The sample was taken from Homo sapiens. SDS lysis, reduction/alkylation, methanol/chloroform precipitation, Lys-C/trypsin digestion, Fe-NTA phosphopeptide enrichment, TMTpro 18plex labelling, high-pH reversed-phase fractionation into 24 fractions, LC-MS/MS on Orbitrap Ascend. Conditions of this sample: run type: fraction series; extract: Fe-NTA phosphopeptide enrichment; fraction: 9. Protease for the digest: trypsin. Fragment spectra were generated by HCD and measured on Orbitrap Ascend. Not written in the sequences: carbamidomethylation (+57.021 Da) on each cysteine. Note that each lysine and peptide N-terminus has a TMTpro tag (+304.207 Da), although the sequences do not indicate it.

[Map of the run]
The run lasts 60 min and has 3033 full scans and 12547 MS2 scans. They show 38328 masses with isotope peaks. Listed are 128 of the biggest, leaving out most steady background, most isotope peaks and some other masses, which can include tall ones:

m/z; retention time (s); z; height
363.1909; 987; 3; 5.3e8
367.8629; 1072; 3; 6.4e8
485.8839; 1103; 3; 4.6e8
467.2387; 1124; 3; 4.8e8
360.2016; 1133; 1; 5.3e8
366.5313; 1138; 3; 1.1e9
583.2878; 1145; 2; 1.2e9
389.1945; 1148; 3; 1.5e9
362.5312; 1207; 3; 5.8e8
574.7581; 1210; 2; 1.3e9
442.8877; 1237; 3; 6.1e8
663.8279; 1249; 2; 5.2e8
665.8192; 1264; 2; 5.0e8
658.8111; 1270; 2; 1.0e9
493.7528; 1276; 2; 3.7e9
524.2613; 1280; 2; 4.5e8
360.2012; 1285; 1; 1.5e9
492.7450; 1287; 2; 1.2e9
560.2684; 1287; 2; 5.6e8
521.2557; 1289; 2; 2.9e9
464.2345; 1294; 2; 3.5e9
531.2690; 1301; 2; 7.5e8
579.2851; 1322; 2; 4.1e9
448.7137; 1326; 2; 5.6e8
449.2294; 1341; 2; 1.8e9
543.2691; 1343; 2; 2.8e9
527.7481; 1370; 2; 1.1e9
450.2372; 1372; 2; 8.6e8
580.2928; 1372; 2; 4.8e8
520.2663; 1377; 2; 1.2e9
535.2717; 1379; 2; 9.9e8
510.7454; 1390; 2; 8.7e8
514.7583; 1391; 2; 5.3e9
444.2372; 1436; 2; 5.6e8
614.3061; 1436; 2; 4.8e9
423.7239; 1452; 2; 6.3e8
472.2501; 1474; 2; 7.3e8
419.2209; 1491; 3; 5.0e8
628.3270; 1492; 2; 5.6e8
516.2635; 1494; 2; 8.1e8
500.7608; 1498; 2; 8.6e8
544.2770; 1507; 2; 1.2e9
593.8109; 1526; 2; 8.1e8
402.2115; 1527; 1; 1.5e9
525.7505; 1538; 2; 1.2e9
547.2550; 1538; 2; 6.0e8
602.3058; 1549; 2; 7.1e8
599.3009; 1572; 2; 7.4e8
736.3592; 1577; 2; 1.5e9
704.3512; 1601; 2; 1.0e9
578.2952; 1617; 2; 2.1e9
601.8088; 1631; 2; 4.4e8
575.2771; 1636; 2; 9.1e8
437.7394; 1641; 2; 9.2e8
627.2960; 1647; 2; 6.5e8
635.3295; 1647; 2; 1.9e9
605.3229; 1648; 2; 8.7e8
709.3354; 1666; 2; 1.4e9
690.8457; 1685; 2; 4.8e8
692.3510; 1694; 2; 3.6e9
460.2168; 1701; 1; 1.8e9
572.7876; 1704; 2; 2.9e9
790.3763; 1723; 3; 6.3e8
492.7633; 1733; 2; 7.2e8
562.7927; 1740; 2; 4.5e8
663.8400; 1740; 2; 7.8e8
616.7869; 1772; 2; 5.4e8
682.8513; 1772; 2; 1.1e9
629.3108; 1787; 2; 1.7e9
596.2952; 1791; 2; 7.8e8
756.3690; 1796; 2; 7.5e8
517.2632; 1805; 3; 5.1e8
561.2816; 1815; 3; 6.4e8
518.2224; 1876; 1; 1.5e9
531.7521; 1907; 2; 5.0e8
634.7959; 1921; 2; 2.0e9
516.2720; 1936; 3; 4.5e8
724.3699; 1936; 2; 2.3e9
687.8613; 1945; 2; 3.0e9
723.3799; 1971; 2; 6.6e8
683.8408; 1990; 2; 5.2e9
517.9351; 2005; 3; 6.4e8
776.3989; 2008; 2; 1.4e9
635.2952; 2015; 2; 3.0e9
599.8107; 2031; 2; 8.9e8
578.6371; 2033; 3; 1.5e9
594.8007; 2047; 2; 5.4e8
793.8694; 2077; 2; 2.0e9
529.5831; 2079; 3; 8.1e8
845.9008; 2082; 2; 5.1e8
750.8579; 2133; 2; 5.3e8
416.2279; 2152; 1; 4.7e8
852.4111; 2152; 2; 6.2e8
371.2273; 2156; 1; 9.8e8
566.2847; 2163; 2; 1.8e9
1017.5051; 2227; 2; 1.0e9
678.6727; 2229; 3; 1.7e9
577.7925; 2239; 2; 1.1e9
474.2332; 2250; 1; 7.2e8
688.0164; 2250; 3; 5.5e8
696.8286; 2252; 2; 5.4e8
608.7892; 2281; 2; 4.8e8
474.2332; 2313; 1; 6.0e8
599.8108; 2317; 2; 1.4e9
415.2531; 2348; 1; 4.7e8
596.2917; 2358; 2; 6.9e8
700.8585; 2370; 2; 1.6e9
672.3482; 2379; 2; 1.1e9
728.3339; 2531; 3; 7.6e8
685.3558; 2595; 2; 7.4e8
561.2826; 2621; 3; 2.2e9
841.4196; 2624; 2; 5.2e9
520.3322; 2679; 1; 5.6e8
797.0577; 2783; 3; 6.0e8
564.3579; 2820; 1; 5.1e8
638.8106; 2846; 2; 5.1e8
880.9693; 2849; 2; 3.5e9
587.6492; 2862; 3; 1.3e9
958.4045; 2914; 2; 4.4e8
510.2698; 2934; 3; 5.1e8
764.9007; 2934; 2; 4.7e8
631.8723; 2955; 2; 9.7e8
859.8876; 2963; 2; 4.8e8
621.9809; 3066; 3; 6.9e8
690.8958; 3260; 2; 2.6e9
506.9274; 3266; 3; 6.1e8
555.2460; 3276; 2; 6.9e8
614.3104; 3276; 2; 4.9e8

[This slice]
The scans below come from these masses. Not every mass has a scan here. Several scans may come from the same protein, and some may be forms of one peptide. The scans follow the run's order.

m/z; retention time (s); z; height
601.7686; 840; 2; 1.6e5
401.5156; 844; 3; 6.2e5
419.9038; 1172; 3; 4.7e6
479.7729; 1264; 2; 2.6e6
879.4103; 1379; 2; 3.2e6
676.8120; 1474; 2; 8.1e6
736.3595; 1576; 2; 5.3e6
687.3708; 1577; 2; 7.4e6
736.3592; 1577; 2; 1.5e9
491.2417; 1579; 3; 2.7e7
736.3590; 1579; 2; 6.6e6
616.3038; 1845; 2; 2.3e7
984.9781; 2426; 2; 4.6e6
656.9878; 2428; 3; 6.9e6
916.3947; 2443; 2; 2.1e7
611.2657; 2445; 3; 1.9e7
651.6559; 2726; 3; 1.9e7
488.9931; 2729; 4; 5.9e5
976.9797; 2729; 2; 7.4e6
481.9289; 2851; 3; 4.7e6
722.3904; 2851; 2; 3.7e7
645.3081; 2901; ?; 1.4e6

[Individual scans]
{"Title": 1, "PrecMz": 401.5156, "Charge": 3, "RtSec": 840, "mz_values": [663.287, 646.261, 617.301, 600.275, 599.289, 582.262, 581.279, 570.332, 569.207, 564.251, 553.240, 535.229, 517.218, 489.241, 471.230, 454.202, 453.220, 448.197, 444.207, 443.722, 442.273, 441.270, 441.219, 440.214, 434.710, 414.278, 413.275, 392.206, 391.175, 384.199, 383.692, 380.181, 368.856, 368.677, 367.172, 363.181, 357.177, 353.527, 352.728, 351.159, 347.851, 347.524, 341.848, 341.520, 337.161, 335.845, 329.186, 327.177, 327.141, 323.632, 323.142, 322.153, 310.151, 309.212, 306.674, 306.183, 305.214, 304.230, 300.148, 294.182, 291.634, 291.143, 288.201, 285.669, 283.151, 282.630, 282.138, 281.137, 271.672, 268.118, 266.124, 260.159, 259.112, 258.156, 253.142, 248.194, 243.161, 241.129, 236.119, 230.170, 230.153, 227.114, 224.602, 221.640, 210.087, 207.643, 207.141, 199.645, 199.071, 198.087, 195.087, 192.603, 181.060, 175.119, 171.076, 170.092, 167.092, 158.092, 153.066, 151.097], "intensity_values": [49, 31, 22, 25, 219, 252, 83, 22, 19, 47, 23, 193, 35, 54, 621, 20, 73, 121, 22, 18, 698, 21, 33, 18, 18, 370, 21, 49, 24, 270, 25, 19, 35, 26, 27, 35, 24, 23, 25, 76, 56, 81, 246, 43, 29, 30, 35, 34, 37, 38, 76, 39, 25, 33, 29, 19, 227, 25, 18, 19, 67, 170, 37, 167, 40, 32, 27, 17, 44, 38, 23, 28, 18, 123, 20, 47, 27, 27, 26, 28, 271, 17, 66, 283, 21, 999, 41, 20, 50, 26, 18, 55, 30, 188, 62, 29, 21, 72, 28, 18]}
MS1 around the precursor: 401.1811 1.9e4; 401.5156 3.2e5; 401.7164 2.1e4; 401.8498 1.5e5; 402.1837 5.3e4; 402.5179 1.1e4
First choice: HQSGS[+79.9663]M[+15.9949]R, 98%
Labelled peaks: {"y2-NH3++": 153.07, "y1-NH3": 158.09, "y1": 175.12, "b1++": 221.64, "y4-H3PO4++": 224.60, "y2-CH4SO": 258.16, "y5-H3PO4++": 268.12, "b2++": 285.67, "intact tag": 305.21, "y2": 322.15, "b3++": 329.19, "precursor-H3PO4+++": 368.86, "precursor-CH4SO+++": 380.18, "y3-H3PO4": 391.18, "b5-H3PO4++": 392.21, "a1": 414.28, "b1": 442.27, "y4-H3PO4": 448.20, "y5-H3PO4": 535.23, "y5-CH4SO": 569.21, "b2": 570.33, "y6-H3PO4": 663.29}

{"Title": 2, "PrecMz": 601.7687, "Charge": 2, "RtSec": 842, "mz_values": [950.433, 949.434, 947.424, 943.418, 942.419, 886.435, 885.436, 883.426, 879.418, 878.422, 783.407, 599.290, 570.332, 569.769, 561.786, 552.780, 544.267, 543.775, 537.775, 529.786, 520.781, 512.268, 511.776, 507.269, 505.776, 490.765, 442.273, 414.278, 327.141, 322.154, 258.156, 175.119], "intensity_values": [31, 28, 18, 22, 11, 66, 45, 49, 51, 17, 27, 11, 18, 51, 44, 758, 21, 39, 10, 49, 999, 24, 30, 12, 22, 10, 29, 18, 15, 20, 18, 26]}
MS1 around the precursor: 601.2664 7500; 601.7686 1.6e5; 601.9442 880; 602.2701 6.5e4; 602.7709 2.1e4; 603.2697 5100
Same neutral mass as scan 1, in a different charge state and at about the same time. A modification may sit on another residue here, which would move the fragments between the two sites. The peaks in common include that scan's b1, b2, y1 and y2.
First choice: HQS[+79.9663]GSM[+15.9949]R, 65%; else HQSGS[+79.9663]M[+15.9949]R, 30%
Labelled peaks for the first candidate: {"y1": 175.12, "y2-CH4SO": 258.16, "y2": 322.15, "a1": 414.28, "b1": 442.27, "precursor-H3PO4++": 552.78, "precursor-CH4SO++": 569.77, "b2": 570.33, "b5-H3PO4": 783.41}

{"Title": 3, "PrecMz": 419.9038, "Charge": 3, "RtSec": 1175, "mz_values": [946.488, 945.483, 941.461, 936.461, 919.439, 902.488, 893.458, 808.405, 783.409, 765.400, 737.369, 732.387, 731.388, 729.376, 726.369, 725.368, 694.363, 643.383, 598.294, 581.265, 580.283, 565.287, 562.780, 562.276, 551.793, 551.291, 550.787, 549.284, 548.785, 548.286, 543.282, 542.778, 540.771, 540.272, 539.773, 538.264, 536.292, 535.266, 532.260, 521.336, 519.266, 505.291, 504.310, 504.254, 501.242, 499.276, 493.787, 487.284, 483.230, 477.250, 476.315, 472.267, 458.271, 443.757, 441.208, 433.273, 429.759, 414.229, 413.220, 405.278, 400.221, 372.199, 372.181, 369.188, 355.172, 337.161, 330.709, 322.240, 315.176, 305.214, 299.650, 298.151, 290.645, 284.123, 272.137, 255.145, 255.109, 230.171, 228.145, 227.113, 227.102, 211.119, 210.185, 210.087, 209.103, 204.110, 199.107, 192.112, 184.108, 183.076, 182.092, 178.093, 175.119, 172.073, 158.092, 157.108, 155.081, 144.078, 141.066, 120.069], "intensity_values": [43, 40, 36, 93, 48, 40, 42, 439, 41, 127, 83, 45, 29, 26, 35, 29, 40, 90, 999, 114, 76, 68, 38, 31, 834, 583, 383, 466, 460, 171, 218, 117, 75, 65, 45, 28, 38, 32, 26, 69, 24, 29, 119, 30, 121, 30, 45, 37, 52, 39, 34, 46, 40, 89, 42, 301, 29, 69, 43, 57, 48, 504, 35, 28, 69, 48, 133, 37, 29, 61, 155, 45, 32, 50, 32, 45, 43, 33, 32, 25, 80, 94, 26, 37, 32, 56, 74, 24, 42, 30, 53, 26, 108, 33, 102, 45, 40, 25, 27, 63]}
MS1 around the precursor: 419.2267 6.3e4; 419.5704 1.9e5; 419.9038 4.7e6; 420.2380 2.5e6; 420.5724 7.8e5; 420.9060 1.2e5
First choice: QARPEGAS[-18.0106]R, 90%
Labelled peaks: {"internal-AS[-18.0106]": 141.07, "y1-H2O": 157.11, "y3++": 158.09, "y1": 175.12, "internal-PE-CO": 199.11, "internal-PE": 227.10, "y2-NH3": 227.11, "internal-AR": 228.15, "internal-PEG": 284.12, "y6-H2O++": 290.65, "y3-NH3": 298.15, "y6++": 299.65, "intact tag": 305.21, "y3": 315.18, "b3++": 330.71, "y4-NH3": 355.17, "y7-NH3++": 369.19, "y4": 372.20, "a1": 405.28, "y8++": 413.22, "precursor-NH3+++": 414.23, "b1": 433.27, "b5++": 443.76, "b6++": 472.27, "a2": 476.32, "y5-H2O": 483.23, "b2-NH3": 487.28, "b7-NH3++": 499.28, "y5": 501.24, "b2": 504.31, "y6-H2O": 580.28, "y6-NH3": 581.27, "y6": 598.29, "b3-NH3": 643.38, "y7-NH3": 737.37, "y8-NH3": 808.41}

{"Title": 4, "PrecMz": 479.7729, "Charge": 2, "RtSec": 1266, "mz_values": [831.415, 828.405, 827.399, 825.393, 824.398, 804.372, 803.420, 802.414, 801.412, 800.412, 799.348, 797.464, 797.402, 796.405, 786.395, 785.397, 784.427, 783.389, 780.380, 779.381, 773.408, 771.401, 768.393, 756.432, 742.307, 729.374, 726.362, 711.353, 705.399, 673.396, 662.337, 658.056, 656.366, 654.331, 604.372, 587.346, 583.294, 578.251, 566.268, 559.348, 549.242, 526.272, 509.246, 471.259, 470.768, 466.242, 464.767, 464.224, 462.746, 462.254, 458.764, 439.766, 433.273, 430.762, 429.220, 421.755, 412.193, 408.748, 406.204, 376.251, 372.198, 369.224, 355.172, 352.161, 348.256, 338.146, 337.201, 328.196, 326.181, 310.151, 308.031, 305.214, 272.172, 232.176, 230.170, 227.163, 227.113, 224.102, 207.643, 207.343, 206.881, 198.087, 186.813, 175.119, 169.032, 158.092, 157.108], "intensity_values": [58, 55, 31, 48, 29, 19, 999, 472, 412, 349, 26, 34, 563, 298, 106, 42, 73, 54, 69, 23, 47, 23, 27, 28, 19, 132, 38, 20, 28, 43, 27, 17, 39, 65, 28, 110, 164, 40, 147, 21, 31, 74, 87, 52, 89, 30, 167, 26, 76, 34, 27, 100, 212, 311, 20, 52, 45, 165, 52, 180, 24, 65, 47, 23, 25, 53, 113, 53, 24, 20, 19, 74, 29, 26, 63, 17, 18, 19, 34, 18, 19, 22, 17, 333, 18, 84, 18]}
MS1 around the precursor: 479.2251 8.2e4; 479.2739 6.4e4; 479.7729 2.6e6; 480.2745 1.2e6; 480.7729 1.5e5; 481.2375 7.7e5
First choice: AGPGS[-18.0106]QR, 90%
Labelled peaks: {"y1-H2O": 157.11, "y1-NH3": 158.09, "y1": 175.12, "internal-PGS[-18.0106]": 224.10, "intact tag": 305.21, "a1": 348.26, "internal-PGS[-18.0106]Q": 352.16, "y3-NH3": 355.17, "y3": 372.20, "b1": 376.25, "y4-NH3": 412.19, "y4": 429.22, "b2": 433.27, "precursor-H2O++": 470.77, "precursor-NH3++": 471.26, "y5-NH3": 509.25, "y5": 526.27, "a4": 559.35, "y6-NH3": 566.27, "y6": 583.29, "b4": 587.35, "b5": 656.37, "a6": 756.43, "b6": 784.43}

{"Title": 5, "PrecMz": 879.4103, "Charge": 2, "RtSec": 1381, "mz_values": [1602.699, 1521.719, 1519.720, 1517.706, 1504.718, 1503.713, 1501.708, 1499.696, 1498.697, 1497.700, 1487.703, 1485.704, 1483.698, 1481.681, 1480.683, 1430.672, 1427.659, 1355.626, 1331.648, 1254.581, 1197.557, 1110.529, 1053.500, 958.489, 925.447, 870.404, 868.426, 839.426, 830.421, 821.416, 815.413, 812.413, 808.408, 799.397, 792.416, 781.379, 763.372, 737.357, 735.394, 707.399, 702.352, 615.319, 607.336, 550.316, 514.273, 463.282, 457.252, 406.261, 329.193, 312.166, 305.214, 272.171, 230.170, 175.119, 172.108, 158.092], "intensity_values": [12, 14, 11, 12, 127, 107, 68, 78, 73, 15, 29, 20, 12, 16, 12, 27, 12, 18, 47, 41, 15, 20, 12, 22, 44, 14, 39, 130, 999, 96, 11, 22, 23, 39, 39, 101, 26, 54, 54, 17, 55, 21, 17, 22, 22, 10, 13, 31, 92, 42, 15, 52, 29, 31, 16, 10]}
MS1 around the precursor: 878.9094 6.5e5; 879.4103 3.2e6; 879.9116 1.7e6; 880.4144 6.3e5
First choice: TGSGQGPS[+79.9663]STGQPGR, 95%
Labelled peaks: {"y1-NH3": 158.09, "y1": 175.12, "intact tag": 305.21, "y3-NH3": 312.17, "y3": 329.19, "b1": 406.26, "y4": 457.25, "b2": 463.28, "y5": 514.27, "b3": 550.32, "b4": 607.34, "y6": 615.32, "y7": 702.35, "a5": 707.40, "b5": 735.39, "b6": 792.42, "precursor-H3PO4++": 830.42, "y9-H3PO4": 868.43, "precursor-H2O++": 870.40, "y10-H3PO4": 925.45, "b8-H3PO4": 958.49, "y11-H3PO4": 1053.50, "y12-H3PO4": 1110.53, "y13-H3PO4": 1197.56, "y14-H3PO4": 1254.58, "b12-H3PO4": 1331.65}

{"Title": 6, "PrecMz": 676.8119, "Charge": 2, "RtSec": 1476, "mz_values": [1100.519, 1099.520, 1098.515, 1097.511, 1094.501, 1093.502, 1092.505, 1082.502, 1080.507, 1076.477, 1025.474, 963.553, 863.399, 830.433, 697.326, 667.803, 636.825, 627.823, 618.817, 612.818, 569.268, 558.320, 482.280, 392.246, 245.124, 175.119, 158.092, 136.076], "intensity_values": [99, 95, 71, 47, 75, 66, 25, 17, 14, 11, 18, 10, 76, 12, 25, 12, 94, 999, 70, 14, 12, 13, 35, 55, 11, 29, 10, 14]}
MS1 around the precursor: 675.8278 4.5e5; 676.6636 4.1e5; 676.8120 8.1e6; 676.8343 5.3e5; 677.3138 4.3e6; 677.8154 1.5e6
First choice: SPS[+79.9663]QGSYSR, 95%
Labelled peaks: {"Y immonium": 136.08, "y1-NH3": 158.09, "y1": 175.12, "y2-NH3": 245.12, "b1": 392.25, "b3-H3PO4": 558.32, "y5": 569.27, "precursor-H3PO4++": 627.82, "precursor-H2O++": 667.80, "y6": 697.33, "b6-H3PO4": 830.43, "y8-H3PO4": 863.40, "b8-H3PO4": 1080.51}

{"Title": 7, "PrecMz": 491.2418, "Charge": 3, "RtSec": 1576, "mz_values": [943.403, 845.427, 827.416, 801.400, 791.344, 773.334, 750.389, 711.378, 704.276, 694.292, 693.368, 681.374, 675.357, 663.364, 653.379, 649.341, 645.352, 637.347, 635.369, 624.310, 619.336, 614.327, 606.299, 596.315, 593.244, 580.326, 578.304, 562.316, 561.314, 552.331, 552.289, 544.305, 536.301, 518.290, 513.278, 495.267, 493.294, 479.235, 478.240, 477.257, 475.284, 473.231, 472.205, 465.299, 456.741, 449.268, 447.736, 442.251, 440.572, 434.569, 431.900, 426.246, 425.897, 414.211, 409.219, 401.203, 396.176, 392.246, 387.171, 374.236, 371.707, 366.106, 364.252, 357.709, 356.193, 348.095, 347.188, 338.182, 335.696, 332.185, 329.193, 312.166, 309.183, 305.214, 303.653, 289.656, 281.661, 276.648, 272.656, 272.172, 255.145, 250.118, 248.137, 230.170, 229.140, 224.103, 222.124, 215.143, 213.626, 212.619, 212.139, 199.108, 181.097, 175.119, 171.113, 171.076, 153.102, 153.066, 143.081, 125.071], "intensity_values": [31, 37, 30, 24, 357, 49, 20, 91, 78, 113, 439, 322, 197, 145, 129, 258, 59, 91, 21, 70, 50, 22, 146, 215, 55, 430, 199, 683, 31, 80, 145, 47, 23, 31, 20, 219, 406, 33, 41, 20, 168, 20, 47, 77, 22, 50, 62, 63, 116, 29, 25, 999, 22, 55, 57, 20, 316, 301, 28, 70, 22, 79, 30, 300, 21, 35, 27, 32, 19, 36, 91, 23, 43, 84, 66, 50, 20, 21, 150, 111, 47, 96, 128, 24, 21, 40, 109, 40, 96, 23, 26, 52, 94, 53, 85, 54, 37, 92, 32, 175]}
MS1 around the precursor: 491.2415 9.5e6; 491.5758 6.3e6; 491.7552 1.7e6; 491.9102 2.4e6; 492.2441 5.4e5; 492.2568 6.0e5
First choice: STSTPTS[+79.9663]PGPR, 99%
Labelled peaks: {"internal-TP-CO": 171.11, "y1": 175.12, "internal-TP-H2O": 181.10, "internal-TP": 199.11, "y4++": 213.63, "y5-H3PO4++": 248.14, "y2-NH3": 255.15, "y2": 272.17, "intact tag": 305.21, "y3-NH3": 312.17, "y3": 329.19, "y7-H3PO4++": 347.19, "internal-PTS[+79.9663]-H2O": 348.10, "a1": 364.25, "internal-PTS[+79.9663]": 366.11, "y7-H2O++": 387.17, "b1": 392.25, "y7++": 396.18, "y4-NH3": 409.22, "y4": 426.25, "a2": 465.30, "b2-H2O": 475.28, "b2": 493.29, "y5-H3PO4": 495.27, "a3": 552.33, "b3-H2O": 562.32, "b3": 580.33, "y5": 593.24, "y6-H3PO4": 596.32, "a4": 653.38, "b4-H2O": 663.36, "b4": 681.37, "y7-H3PO4": 693.37, "y6": 694.29, "y7-H2O": 773.33, "y7": 791.34}

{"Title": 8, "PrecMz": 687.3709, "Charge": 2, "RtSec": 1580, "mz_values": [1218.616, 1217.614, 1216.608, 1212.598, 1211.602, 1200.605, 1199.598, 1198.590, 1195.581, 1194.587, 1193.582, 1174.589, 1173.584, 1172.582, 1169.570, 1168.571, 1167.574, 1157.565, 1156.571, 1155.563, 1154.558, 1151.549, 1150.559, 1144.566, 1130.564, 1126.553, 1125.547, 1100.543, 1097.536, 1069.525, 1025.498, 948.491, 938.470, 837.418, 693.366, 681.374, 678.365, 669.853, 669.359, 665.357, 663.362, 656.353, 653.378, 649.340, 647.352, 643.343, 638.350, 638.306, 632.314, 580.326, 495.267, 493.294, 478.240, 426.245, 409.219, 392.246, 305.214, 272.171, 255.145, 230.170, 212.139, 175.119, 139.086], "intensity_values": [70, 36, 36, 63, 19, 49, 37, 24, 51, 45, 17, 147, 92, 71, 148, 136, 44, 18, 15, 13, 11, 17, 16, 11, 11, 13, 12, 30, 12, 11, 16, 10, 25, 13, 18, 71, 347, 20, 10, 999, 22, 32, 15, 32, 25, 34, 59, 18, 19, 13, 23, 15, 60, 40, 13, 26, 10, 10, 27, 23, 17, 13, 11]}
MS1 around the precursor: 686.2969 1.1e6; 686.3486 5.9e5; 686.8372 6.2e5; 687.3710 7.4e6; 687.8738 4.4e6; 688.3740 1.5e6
Compared with scan 7, this peptide measures about 97.98 Da lighter. The peaks in common include scan 7's b1, b2, b3, b4, y1, y2 and y4. Moved by the same mass: that scan's y5 to 495.27, y7 to 693.37.
First choice: STSTPTS[-18.0106]PGPR, 70%
Labelled peaks: {"y1": 175.12, "y2-NH3": 255.15, "y2": 272.17, "intact tag": 305.21, "b1": 392.25, "y4-NH3": 409.22, "y4": 426.25, "y5-NH3": 478.24, "b2": 493.29, "y5": 495.27, "b3": 580.33, "a4": 653.38, "b4-H2O": 663.36, "precursor-H2O++": 678.37, "b4": 681.37, "y7": 693.37, "b7": 948.49}

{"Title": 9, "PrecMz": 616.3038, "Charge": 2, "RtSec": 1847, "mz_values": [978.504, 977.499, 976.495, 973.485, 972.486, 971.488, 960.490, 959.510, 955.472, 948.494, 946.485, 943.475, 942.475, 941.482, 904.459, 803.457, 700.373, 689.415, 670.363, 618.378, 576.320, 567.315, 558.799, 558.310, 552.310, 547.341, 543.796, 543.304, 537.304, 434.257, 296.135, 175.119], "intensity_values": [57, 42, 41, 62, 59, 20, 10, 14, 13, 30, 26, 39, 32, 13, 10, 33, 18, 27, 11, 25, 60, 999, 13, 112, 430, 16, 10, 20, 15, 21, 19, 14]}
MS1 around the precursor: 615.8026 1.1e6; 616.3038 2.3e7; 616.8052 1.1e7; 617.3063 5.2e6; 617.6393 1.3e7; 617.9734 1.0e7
First choice: ELAANS[+79.9663]SR, 50%; else ELAANSS[+79.9663]R, 45%
Labelled peaks for the first candidate: {"y1": 175.12, "b1": 434.26, "b2": 547.34, "precursor-H3PO4++": 567.32, "b3": 618.38, "b4": 689.42, "y7-H3PO4": 700.37, "b5": 803.46, "b7-H3PO4": 959.51}

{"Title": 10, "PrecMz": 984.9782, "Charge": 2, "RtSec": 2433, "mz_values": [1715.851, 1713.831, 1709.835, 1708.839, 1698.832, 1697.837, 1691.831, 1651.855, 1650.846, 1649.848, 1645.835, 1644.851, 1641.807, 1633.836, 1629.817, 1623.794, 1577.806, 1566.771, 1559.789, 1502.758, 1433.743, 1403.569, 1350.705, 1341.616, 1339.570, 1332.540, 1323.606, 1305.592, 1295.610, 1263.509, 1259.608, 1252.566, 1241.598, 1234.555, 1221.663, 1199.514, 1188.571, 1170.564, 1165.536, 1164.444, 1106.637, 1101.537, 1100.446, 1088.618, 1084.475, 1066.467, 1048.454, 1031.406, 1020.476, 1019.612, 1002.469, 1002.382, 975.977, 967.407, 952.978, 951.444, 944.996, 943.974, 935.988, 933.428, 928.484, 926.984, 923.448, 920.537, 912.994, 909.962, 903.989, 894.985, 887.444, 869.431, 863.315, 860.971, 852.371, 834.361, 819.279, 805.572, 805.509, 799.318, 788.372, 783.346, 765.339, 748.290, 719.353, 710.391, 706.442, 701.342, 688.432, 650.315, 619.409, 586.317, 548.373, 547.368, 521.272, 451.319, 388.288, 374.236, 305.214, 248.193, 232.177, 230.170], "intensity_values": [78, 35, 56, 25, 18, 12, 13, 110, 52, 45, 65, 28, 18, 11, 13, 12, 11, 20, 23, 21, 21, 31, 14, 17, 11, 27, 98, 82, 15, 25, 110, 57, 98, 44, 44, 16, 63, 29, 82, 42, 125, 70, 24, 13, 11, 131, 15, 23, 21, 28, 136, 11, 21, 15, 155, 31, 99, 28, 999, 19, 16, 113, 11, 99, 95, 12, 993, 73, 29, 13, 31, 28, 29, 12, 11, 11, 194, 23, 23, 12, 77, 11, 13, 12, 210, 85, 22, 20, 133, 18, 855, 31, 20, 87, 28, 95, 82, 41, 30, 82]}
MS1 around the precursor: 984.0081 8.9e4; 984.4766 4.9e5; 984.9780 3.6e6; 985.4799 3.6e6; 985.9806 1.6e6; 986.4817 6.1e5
First choice: S[+79.9663]M[+15.9949]EDSVDVSAPK, 99%
Labelled peaks: {"intact tag": 305.21, "y1": 451.32, "b2-H3PO4": 521.27, "y2": 548.37, "y3": 619.41, "b3-H3PO4": 650.32, "y4-H2O": 688.43, "y4": 706.44, "b3": 748.29, "b4-H3PO4": 765.34, "b4-CH4SO": 799.32, "y5": 805.51, "b5-H3PO4": 852.37, "b4": 863.32, "y6": 920.54, "precursor-H3PO4++": 935.99, "b6-H3PO4": 951.44, "precursor-CH4SO++": 952.98, "precursor-H2O++": 975.98, "y7": 1019.61, "b6-H2O": 1031.41, "b7-H3PO4": 1066.47, "y8-H2O": 1088.62, "b7-CH4SO": 1100.45, "y8": 1106.64, "b7": 1164.44, "b8-H3PO4": 1165.54, "b8-CH4SO": 1199.51, "y9": 1221.66, "b9-H3PO4": 1252.57, "b8": 1263.51, "b10-H3PO4": 1323.61, "b9-H2O": 1332.54, "y10": 1350.71, "b10-H2O": 1403.57, "y11-CH4SO": 1433.74}

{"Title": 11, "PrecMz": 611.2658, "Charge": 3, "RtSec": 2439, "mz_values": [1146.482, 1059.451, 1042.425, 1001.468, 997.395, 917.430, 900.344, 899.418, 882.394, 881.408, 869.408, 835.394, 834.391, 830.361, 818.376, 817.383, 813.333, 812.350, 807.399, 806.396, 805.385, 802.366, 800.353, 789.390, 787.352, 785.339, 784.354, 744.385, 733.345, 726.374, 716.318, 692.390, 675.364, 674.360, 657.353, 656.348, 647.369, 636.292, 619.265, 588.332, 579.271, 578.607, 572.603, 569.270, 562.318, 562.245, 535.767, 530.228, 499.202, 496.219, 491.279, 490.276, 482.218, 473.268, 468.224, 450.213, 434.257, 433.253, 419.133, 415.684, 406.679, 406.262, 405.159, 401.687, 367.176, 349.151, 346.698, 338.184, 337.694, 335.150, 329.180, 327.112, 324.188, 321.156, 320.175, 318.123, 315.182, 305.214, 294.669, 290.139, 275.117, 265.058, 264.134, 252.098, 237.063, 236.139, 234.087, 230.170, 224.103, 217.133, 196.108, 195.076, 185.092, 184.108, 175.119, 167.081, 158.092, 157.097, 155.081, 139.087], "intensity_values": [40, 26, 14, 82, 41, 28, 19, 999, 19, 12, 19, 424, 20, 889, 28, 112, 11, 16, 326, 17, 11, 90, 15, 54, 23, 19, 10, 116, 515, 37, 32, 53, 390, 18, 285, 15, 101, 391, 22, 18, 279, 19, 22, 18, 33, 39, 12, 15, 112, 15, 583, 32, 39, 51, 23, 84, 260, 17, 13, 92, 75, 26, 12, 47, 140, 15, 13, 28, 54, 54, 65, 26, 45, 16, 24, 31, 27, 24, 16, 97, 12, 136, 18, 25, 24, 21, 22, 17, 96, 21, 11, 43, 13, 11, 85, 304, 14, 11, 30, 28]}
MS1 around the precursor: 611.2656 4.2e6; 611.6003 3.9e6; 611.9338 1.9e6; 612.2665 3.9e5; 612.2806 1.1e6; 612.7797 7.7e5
First choice: EGPSCPS[+79.9663]PGPFCR, 99%
Labelled peaks: {"internal-GP": 155.08, "internal-PS-CO": 157.10, "y1-NH3": 158.09, "internal-PS-H2O": 167.08, "y1": 175.12, "internal-PS": 185.09, "internal-PS[+79.9663]-CO": 237.06, "internal-PS[+79.9663]": 265.06, "y4++": 290.14, "intact tag": 305.21, "y2-NH3": 318.12, "y2": 335.15, "y6++": 367.18, "y7-H3PO4++": 401.69, "internal-PFC": 405.16, "a1": 406.26, "internal-PS[+79.9663]PG": 419.13, "b1": 434.26, "y8-H3PO4++": 450.21, "b2-H2O": 473.27, "y3": 482.22, "b2": 491.28, "y8++": 499.20, "y9-H3PO4++": 530.23, "y4-NH3": 562.25, "precursor-H3PO4+++": 578.61, "y4": 579.27, "b3": 588.33, "y5-NH3": 619.27, "y5": 636.29, "a4": 647.37, "b4-H2O": 657.35, "b4": 675.36, "y6-NH3": 716.32, "y6": 733.35, "y7-H3PO4": 802.37, "a5": 807.40, "b5-H2O": 817.38, "b5": 835.39, "y8-H3PO4": 899.42, "y7": 900.34, "y8": 997.40, "b7-H3PO4": 1001.47, "y9-H3PO4": 1059.45, "y10-H3PO4": 1146.48}

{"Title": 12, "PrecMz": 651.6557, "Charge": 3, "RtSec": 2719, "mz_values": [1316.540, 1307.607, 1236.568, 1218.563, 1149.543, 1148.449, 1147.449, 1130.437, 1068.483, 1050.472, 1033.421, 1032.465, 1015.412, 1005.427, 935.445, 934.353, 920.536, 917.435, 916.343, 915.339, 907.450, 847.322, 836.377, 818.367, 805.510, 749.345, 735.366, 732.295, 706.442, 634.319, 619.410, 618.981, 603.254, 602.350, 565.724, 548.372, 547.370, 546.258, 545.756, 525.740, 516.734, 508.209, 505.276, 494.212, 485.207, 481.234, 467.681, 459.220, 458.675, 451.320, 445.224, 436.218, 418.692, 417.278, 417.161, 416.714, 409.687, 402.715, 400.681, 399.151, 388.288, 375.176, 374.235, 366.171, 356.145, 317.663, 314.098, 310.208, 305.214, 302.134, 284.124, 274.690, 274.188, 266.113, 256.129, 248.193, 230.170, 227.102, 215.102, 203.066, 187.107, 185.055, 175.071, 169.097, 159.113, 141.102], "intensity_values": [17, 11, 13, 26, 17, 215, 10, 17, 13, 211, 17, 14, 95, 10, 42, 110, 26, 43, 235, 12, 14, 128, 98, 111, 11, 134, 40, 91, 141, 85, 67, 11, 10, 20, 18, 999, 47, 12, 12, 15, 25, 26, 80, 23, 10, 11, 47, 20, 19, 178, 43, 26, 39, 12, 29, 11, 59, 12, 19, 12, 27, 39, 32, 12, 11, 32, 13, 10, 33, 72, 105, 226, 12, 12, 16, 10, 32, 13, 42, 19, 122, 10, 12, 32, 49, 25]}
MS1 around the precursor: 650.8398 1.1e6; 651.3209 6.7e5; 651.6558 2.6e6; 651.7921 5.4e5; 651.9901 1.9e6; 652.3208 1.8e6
Against scan 10, this peptide measures about 16.00 Da lighter. The peaks in common include that scan's y1, y2, y3, y4, y5 and y6. Moved by the same mass: that scan's b3 to 732.30, b4 to 847.32, b7 to 1148.45.
First choice: S[+79.9663]MEDSVDVSAPK, 99%
Labelled peaks: {"internal-AP-CO": 141.10, "internal-SV-CO": 159.11, "internal-AP": 169.10, "internal-DS-CO": 175.07, "internal-DS-H2O": 185.06, "internal-SV": 187.11, "internal-DS": 203.07, "internal-VD": 215.10, "internal-SAP": 256.13, "y2++": 274.69, "internal-DSV-H2O": 284.12, "internal-DSV": 302.13, "intact tag": 305.21, "y3++": 310.21, "internal-DSVD": 417.16, "y1": 451.32, "b2-H3PO4": 505.28, "y2": 548.37, "b2": 603.25, "y3": 619.41, "b3-H3PO4": 634.32, "y4": 706.44, "b3": 732.30, "b4-H3PO4": 749.35, "y5": 805.51, "b5-H3PO4": 836.38, "b4": 847.32, "b5-H2O": 916.34, "y6": 920.54, "b5": 934.35, "b6-H3PO4": 935.45, "a6": 1005.43, "b6-H2O": 1015.41, "b6": 1033.42, "b7-H3PO4": 1050.47, "b7-H2O": 1130.44, "b7": 1148.45, "b8-H3PO4": 1149.54, "b9-H3PO4": 1236.57, "b10-H3PO4": 1307.61, "b9-H2O": 1316.54}

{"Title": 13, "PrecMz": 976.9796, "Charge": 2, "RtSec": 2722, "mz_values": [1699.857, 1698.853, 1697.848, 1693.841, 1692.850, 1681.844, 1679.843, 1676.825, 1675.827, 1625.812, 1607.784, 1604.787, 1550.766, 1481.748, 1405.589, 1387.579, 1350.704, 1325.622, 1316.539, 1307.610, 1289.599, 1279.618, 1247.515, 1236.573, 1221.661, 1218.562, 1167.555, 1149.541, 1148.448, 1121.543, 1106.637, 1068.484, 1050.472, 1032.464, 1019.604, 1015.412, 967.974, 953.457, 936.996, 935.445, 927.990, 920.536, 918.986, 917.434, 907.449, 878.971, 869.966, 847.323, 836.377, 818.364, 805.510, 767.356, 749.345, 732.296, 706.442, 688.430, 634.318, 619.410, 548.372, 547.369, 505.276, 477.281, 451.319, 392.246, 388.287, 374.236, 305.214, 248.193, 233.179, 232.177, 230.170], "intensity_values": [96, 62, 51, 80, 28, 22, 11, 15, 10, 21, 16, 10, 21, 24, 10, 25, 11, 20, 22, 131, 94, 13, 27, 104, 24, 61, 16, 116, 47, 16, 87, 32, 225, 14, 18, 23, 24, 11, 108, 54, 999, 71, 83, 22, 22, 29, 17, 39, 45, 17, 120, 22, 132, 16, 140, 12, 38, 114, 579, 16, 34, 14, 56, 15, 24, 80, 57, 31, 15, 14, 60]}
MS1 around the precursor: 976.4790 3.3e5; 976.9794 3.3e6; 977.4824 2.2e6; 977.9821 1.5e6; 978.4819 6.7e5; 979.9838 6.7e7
Same neutral mass as scan 12, in a different charge state and at about the same time. Recurring here: that scan's b4, b7, y1, y2, y3, y4, y5 and y6.
First choice: S[+79.9663]MEDSVDVSAPK, 99%
Labelled peaks: {"intact tag": 305.21, "y1": 451.32, "b2-H3PO4": 505.28, "y2": 548.37, "y3": 619.41, "b3-H3PO4": 634.32, "y4-H2O": 688.43, "y4": 706.44, "b3": 732.30, "b4-H3PO4": 749.35, "y5": 805.51, "b5-H3PO4": 836.38, "b4": 847.32, "y6": 920.54, "precursor-H3PO4++": 927.99, "b6-H3PO4": 935.45, "precursor-H2O++": 967.97, "b6-H2O": 1015.41, "y7": 1019.60, "b7-H3PO4": 1050.47, "y8": 1106.64, "b7": 1148.45, "b8-H3PO4": 1149.54, "y9": 1221.66, "b9-H3PO4": 1236.57, "b8": 1247.52, "b10-H3PO4": 1307.61, "b9-H2O": 1316.54, "y10": 1350.70, "b10-H2O": 1387.58, "b10": 1405.59, "y11": 1481.75}

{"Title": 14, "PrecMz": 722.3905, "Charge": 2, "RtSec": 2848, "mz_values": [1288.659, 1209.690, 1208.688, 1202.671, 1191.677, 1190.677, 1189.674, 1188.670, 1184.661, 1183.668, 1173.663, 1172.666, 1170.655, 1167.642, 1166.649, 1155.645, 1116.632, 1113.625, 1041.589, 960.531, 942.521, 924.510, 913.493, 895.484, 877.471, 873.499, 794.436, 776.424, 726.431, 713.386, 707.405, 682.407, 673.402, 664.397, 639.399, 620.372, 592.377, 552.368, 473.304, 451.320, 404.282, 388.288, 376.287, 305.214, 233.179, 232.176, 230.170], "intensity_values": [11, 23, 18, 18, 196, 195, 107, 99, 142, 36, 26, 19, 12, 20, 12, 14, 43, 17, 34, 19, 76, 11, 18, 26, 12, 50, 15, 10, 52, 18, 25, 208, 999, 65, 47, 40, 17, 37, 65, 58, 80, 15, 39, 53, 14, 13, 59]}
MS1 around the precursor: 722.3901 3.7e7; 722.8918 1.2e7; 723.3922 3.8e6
First choice: VS[+79.9663]FSSTK, 99%
Labelled peaks: {"intact tag": 305.21, "a1": 376.29, "b1": 404.28, "y1": 451.32, "b2-H3PO4": 473.30, "y2": 552.37, "b3-H3PO4": 620.37, "y3": 639.40, "precursor-H3PO4++": 673.40, "b4-H3PO4": 707.41, "precursor-H2O++": 713.39, "y4": 726.43, "b5-H3PO4": 794.44, "y5": 873.50, "b6-H3PO4": 895.48, "y6-H3PO4": 942.52}

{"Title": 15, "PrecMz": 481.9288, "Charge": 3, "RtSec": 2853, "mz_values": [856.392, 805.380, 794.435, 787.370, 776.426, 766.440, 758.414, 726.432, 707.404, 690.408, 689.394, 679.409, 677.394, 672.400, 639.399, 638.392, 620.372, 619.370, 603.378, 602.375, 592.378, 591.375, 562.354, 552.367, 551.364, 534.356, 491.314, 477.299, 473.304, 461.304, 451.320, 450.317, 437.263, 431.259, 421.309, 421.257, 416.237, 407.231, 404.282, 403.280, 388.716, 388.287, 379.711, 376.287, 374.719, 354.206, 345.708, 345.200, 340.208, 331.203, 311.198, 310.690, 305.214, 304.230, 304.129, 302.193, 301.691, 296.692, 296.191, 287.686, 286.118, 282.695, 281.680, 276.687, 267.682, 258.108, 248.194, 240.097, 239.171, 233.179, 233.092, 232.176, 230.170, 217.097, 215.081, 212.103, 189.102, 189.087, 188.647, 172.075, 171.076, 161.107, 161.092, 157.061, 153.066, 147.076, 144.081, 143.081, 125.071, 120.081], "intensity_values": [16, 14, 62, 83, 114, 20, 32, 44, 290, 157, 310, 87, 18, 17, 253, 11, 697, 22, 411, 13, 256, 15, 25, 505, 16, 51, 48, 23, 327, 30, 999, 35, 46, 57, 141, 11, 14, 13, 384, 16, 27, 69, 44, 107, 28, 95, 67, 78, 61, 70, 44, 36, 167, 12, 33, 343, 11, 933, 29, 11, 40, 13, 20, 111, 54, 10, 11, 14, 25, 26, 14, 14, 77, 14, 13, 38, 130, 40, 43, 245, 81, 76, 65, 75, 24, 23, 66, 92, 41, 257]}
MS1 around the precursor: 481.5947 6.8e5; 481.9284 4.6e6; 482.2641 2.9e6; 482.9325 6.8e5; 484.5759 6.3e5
The same neutral mass as scan 14, at another charge and at about the same time. Recurring here: scan 14's b1, y1, y2, y3 and y4.
First choice: VS[+79.9663]FSSTK, 99%
Labelled peaks: {"F immonium": 120.08, "internal-ST-CO": 161.09, "internal-ST-H2O": 171.08, "internal-ST": 189.09, "y2-H2O++": 267.68, "y2++": 276.69, "intact tag": 305.21, "y3-H2O++": 311.20, "a1": 376.29, "b1": 404.28, "y1": 451.32, "b2-H3PO4": 473.30, "y2-H2O": 534.36, "y2": 552.37, "b3-H3PO4": 620.37, "y3": 639.40, "b4-H3PO4": 707.40, "y4": 726.43, "b4-H2O": 787.37, "b5-H3PO4": 794.44, "b4": 805.38}

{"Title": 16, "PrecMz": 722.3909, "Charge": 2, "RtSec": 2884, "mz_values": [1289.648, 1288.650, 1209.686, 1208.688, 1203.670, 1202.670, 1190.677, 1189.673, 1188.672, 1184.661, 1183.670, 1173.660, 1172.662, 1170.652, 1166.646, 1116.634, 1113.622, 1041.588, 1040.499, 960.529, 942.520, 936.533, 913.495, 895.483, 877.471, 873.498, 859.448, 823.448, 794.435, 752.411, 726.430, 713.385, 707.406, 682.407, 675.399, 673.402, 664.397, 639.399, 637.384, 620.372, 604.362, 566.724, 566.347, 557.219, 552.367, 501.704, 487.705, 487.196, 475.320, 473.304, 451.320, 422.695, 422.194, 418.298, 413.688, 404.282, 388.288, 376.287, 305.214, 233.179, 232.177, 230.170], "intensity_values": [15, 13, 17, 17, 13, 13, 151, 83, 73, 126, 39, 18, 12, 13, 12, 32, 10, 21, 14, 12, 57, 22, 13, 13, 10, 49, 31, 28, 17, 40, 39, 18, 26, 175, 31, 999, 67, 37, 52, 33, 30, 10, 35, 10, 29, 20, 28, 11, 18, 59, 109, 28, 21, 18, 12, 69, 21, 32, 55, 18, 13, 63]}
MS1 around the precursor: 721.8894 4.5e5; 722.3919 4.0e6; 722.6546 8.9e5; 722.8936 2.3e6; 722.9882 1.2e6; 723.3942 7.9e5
Same precursor as scan 14. The peaks in common include scan 14's b1, y1, y2, y3, y4 and y5.
First choice: VS[+79.9663]FSSTK, 99%
Labelled peaks: {"intact tag": 305.21, "a1": 376.29, "b1": 404.28, "y1": 451.32, "b2-H3PO4": 473.30, "y2": 552.37, "b3-H3PO4": 620.37, "y3": 639.40, "precursor-H3PO4++": 673.40, "b4-H3PO4": 707.41, "precursor-H2O++": 713.39, "y4": 726.43, "b5-H3PO4": 794.44, "y5": 873.50, "b6-H3PO4": 895.48, "y6-H3PO4": 942.52, "y6": 1040.50}

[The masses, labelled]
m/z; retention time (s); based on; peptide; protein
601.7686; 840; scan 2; HQS[+79.9663]GSM[+15.9949]R (site uncertain); PLEKHA6
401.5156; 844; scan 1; HQSGS[+79.9663]M[+15.9949]R; PLEKHA6
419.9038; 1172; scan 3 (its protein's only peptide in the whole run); QARPEGAS[-18.0106]R; ILDR2 (rests on one peptide)
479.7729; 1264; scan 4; AGPGS[-18.0106]QR; AHNAK2
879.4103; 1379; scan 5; TGSGQGPS[+79.9663]STGQPGR; AHNAK2
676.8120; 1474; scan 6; SPS[+79.9663]QGSYSR; PLEKHA6
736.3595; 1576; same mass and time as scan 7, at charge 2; STSTPTS[+79.9663]PGPR; ATXN2L
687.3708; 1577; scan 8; STSTPTS[-18.0106]PGPR (uncertain); ATXN2L, if the peptide is right
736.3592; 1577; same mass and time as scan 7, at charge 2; STSTPTS[+79.9663]PGPR; ATXN2L
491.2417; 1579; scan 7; STSTPTS[+79.9663]PGPR; ATXN2L
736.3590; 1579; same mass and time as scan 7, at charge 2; STSTPTS[+79.9663]PGPR; ATXN2L
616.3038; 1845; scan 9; ELAANS[+79.9663]SR (site uncertain); C2CD3
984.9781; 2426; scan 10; S[+79.9663]M[+15.9949]EDSVDVSAPK; AHNAK2
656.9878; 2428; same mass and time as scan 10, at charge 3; S[+79.9663]M[+15.9949]EDSVDVSAPK; AHNAK2
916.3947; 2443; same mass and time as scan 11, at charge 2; EGPSCPS[+79.9663]PGPFCR; C2CD3
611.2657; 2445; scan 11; EGPSCPS[+79.9663]PGPFCR; C2CD3
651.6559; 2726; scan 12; S[+79.9663]MEDSVDVSAPK; AHNAK2
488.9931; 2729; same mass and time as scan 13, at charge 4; S[+79.9663]MEDSVDVSAPK; AHNAK2
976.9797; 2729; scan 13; S[+79.9663]MEDSVDVSAPK; AHNAK2
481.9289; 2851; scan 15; VS[+79.9663]FSSTK; AHNAK2
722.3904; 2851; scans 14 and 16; VS[+79.9663]FSSTK; AHNAK2
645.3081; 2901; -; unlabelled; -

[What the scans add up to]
- Scans 1, 2 and 6: 2 peptides of Pleckstrin homology domain-containing family A member 6 (PLEKHA6, Q9Y2H5). These scans cover residues 459-467 and 831-837 of its 1048 residues.
- Scans 4, 5, 10, 12, 13, 14, 15 and 16: 4 peptides of Protein AHNAK2 (AHNAK2, Q8IVF2). These scans cover residues 313-319, 330-344, 851-862 and 4709-4715 of its 5795 residues.
- Scans 9 and 11: 2 peptides of C2 domain-containing protein 3 (C2CD3, Q4AC94). These scans cover residues 224-231 and 2108-2120 of its 2353 residues.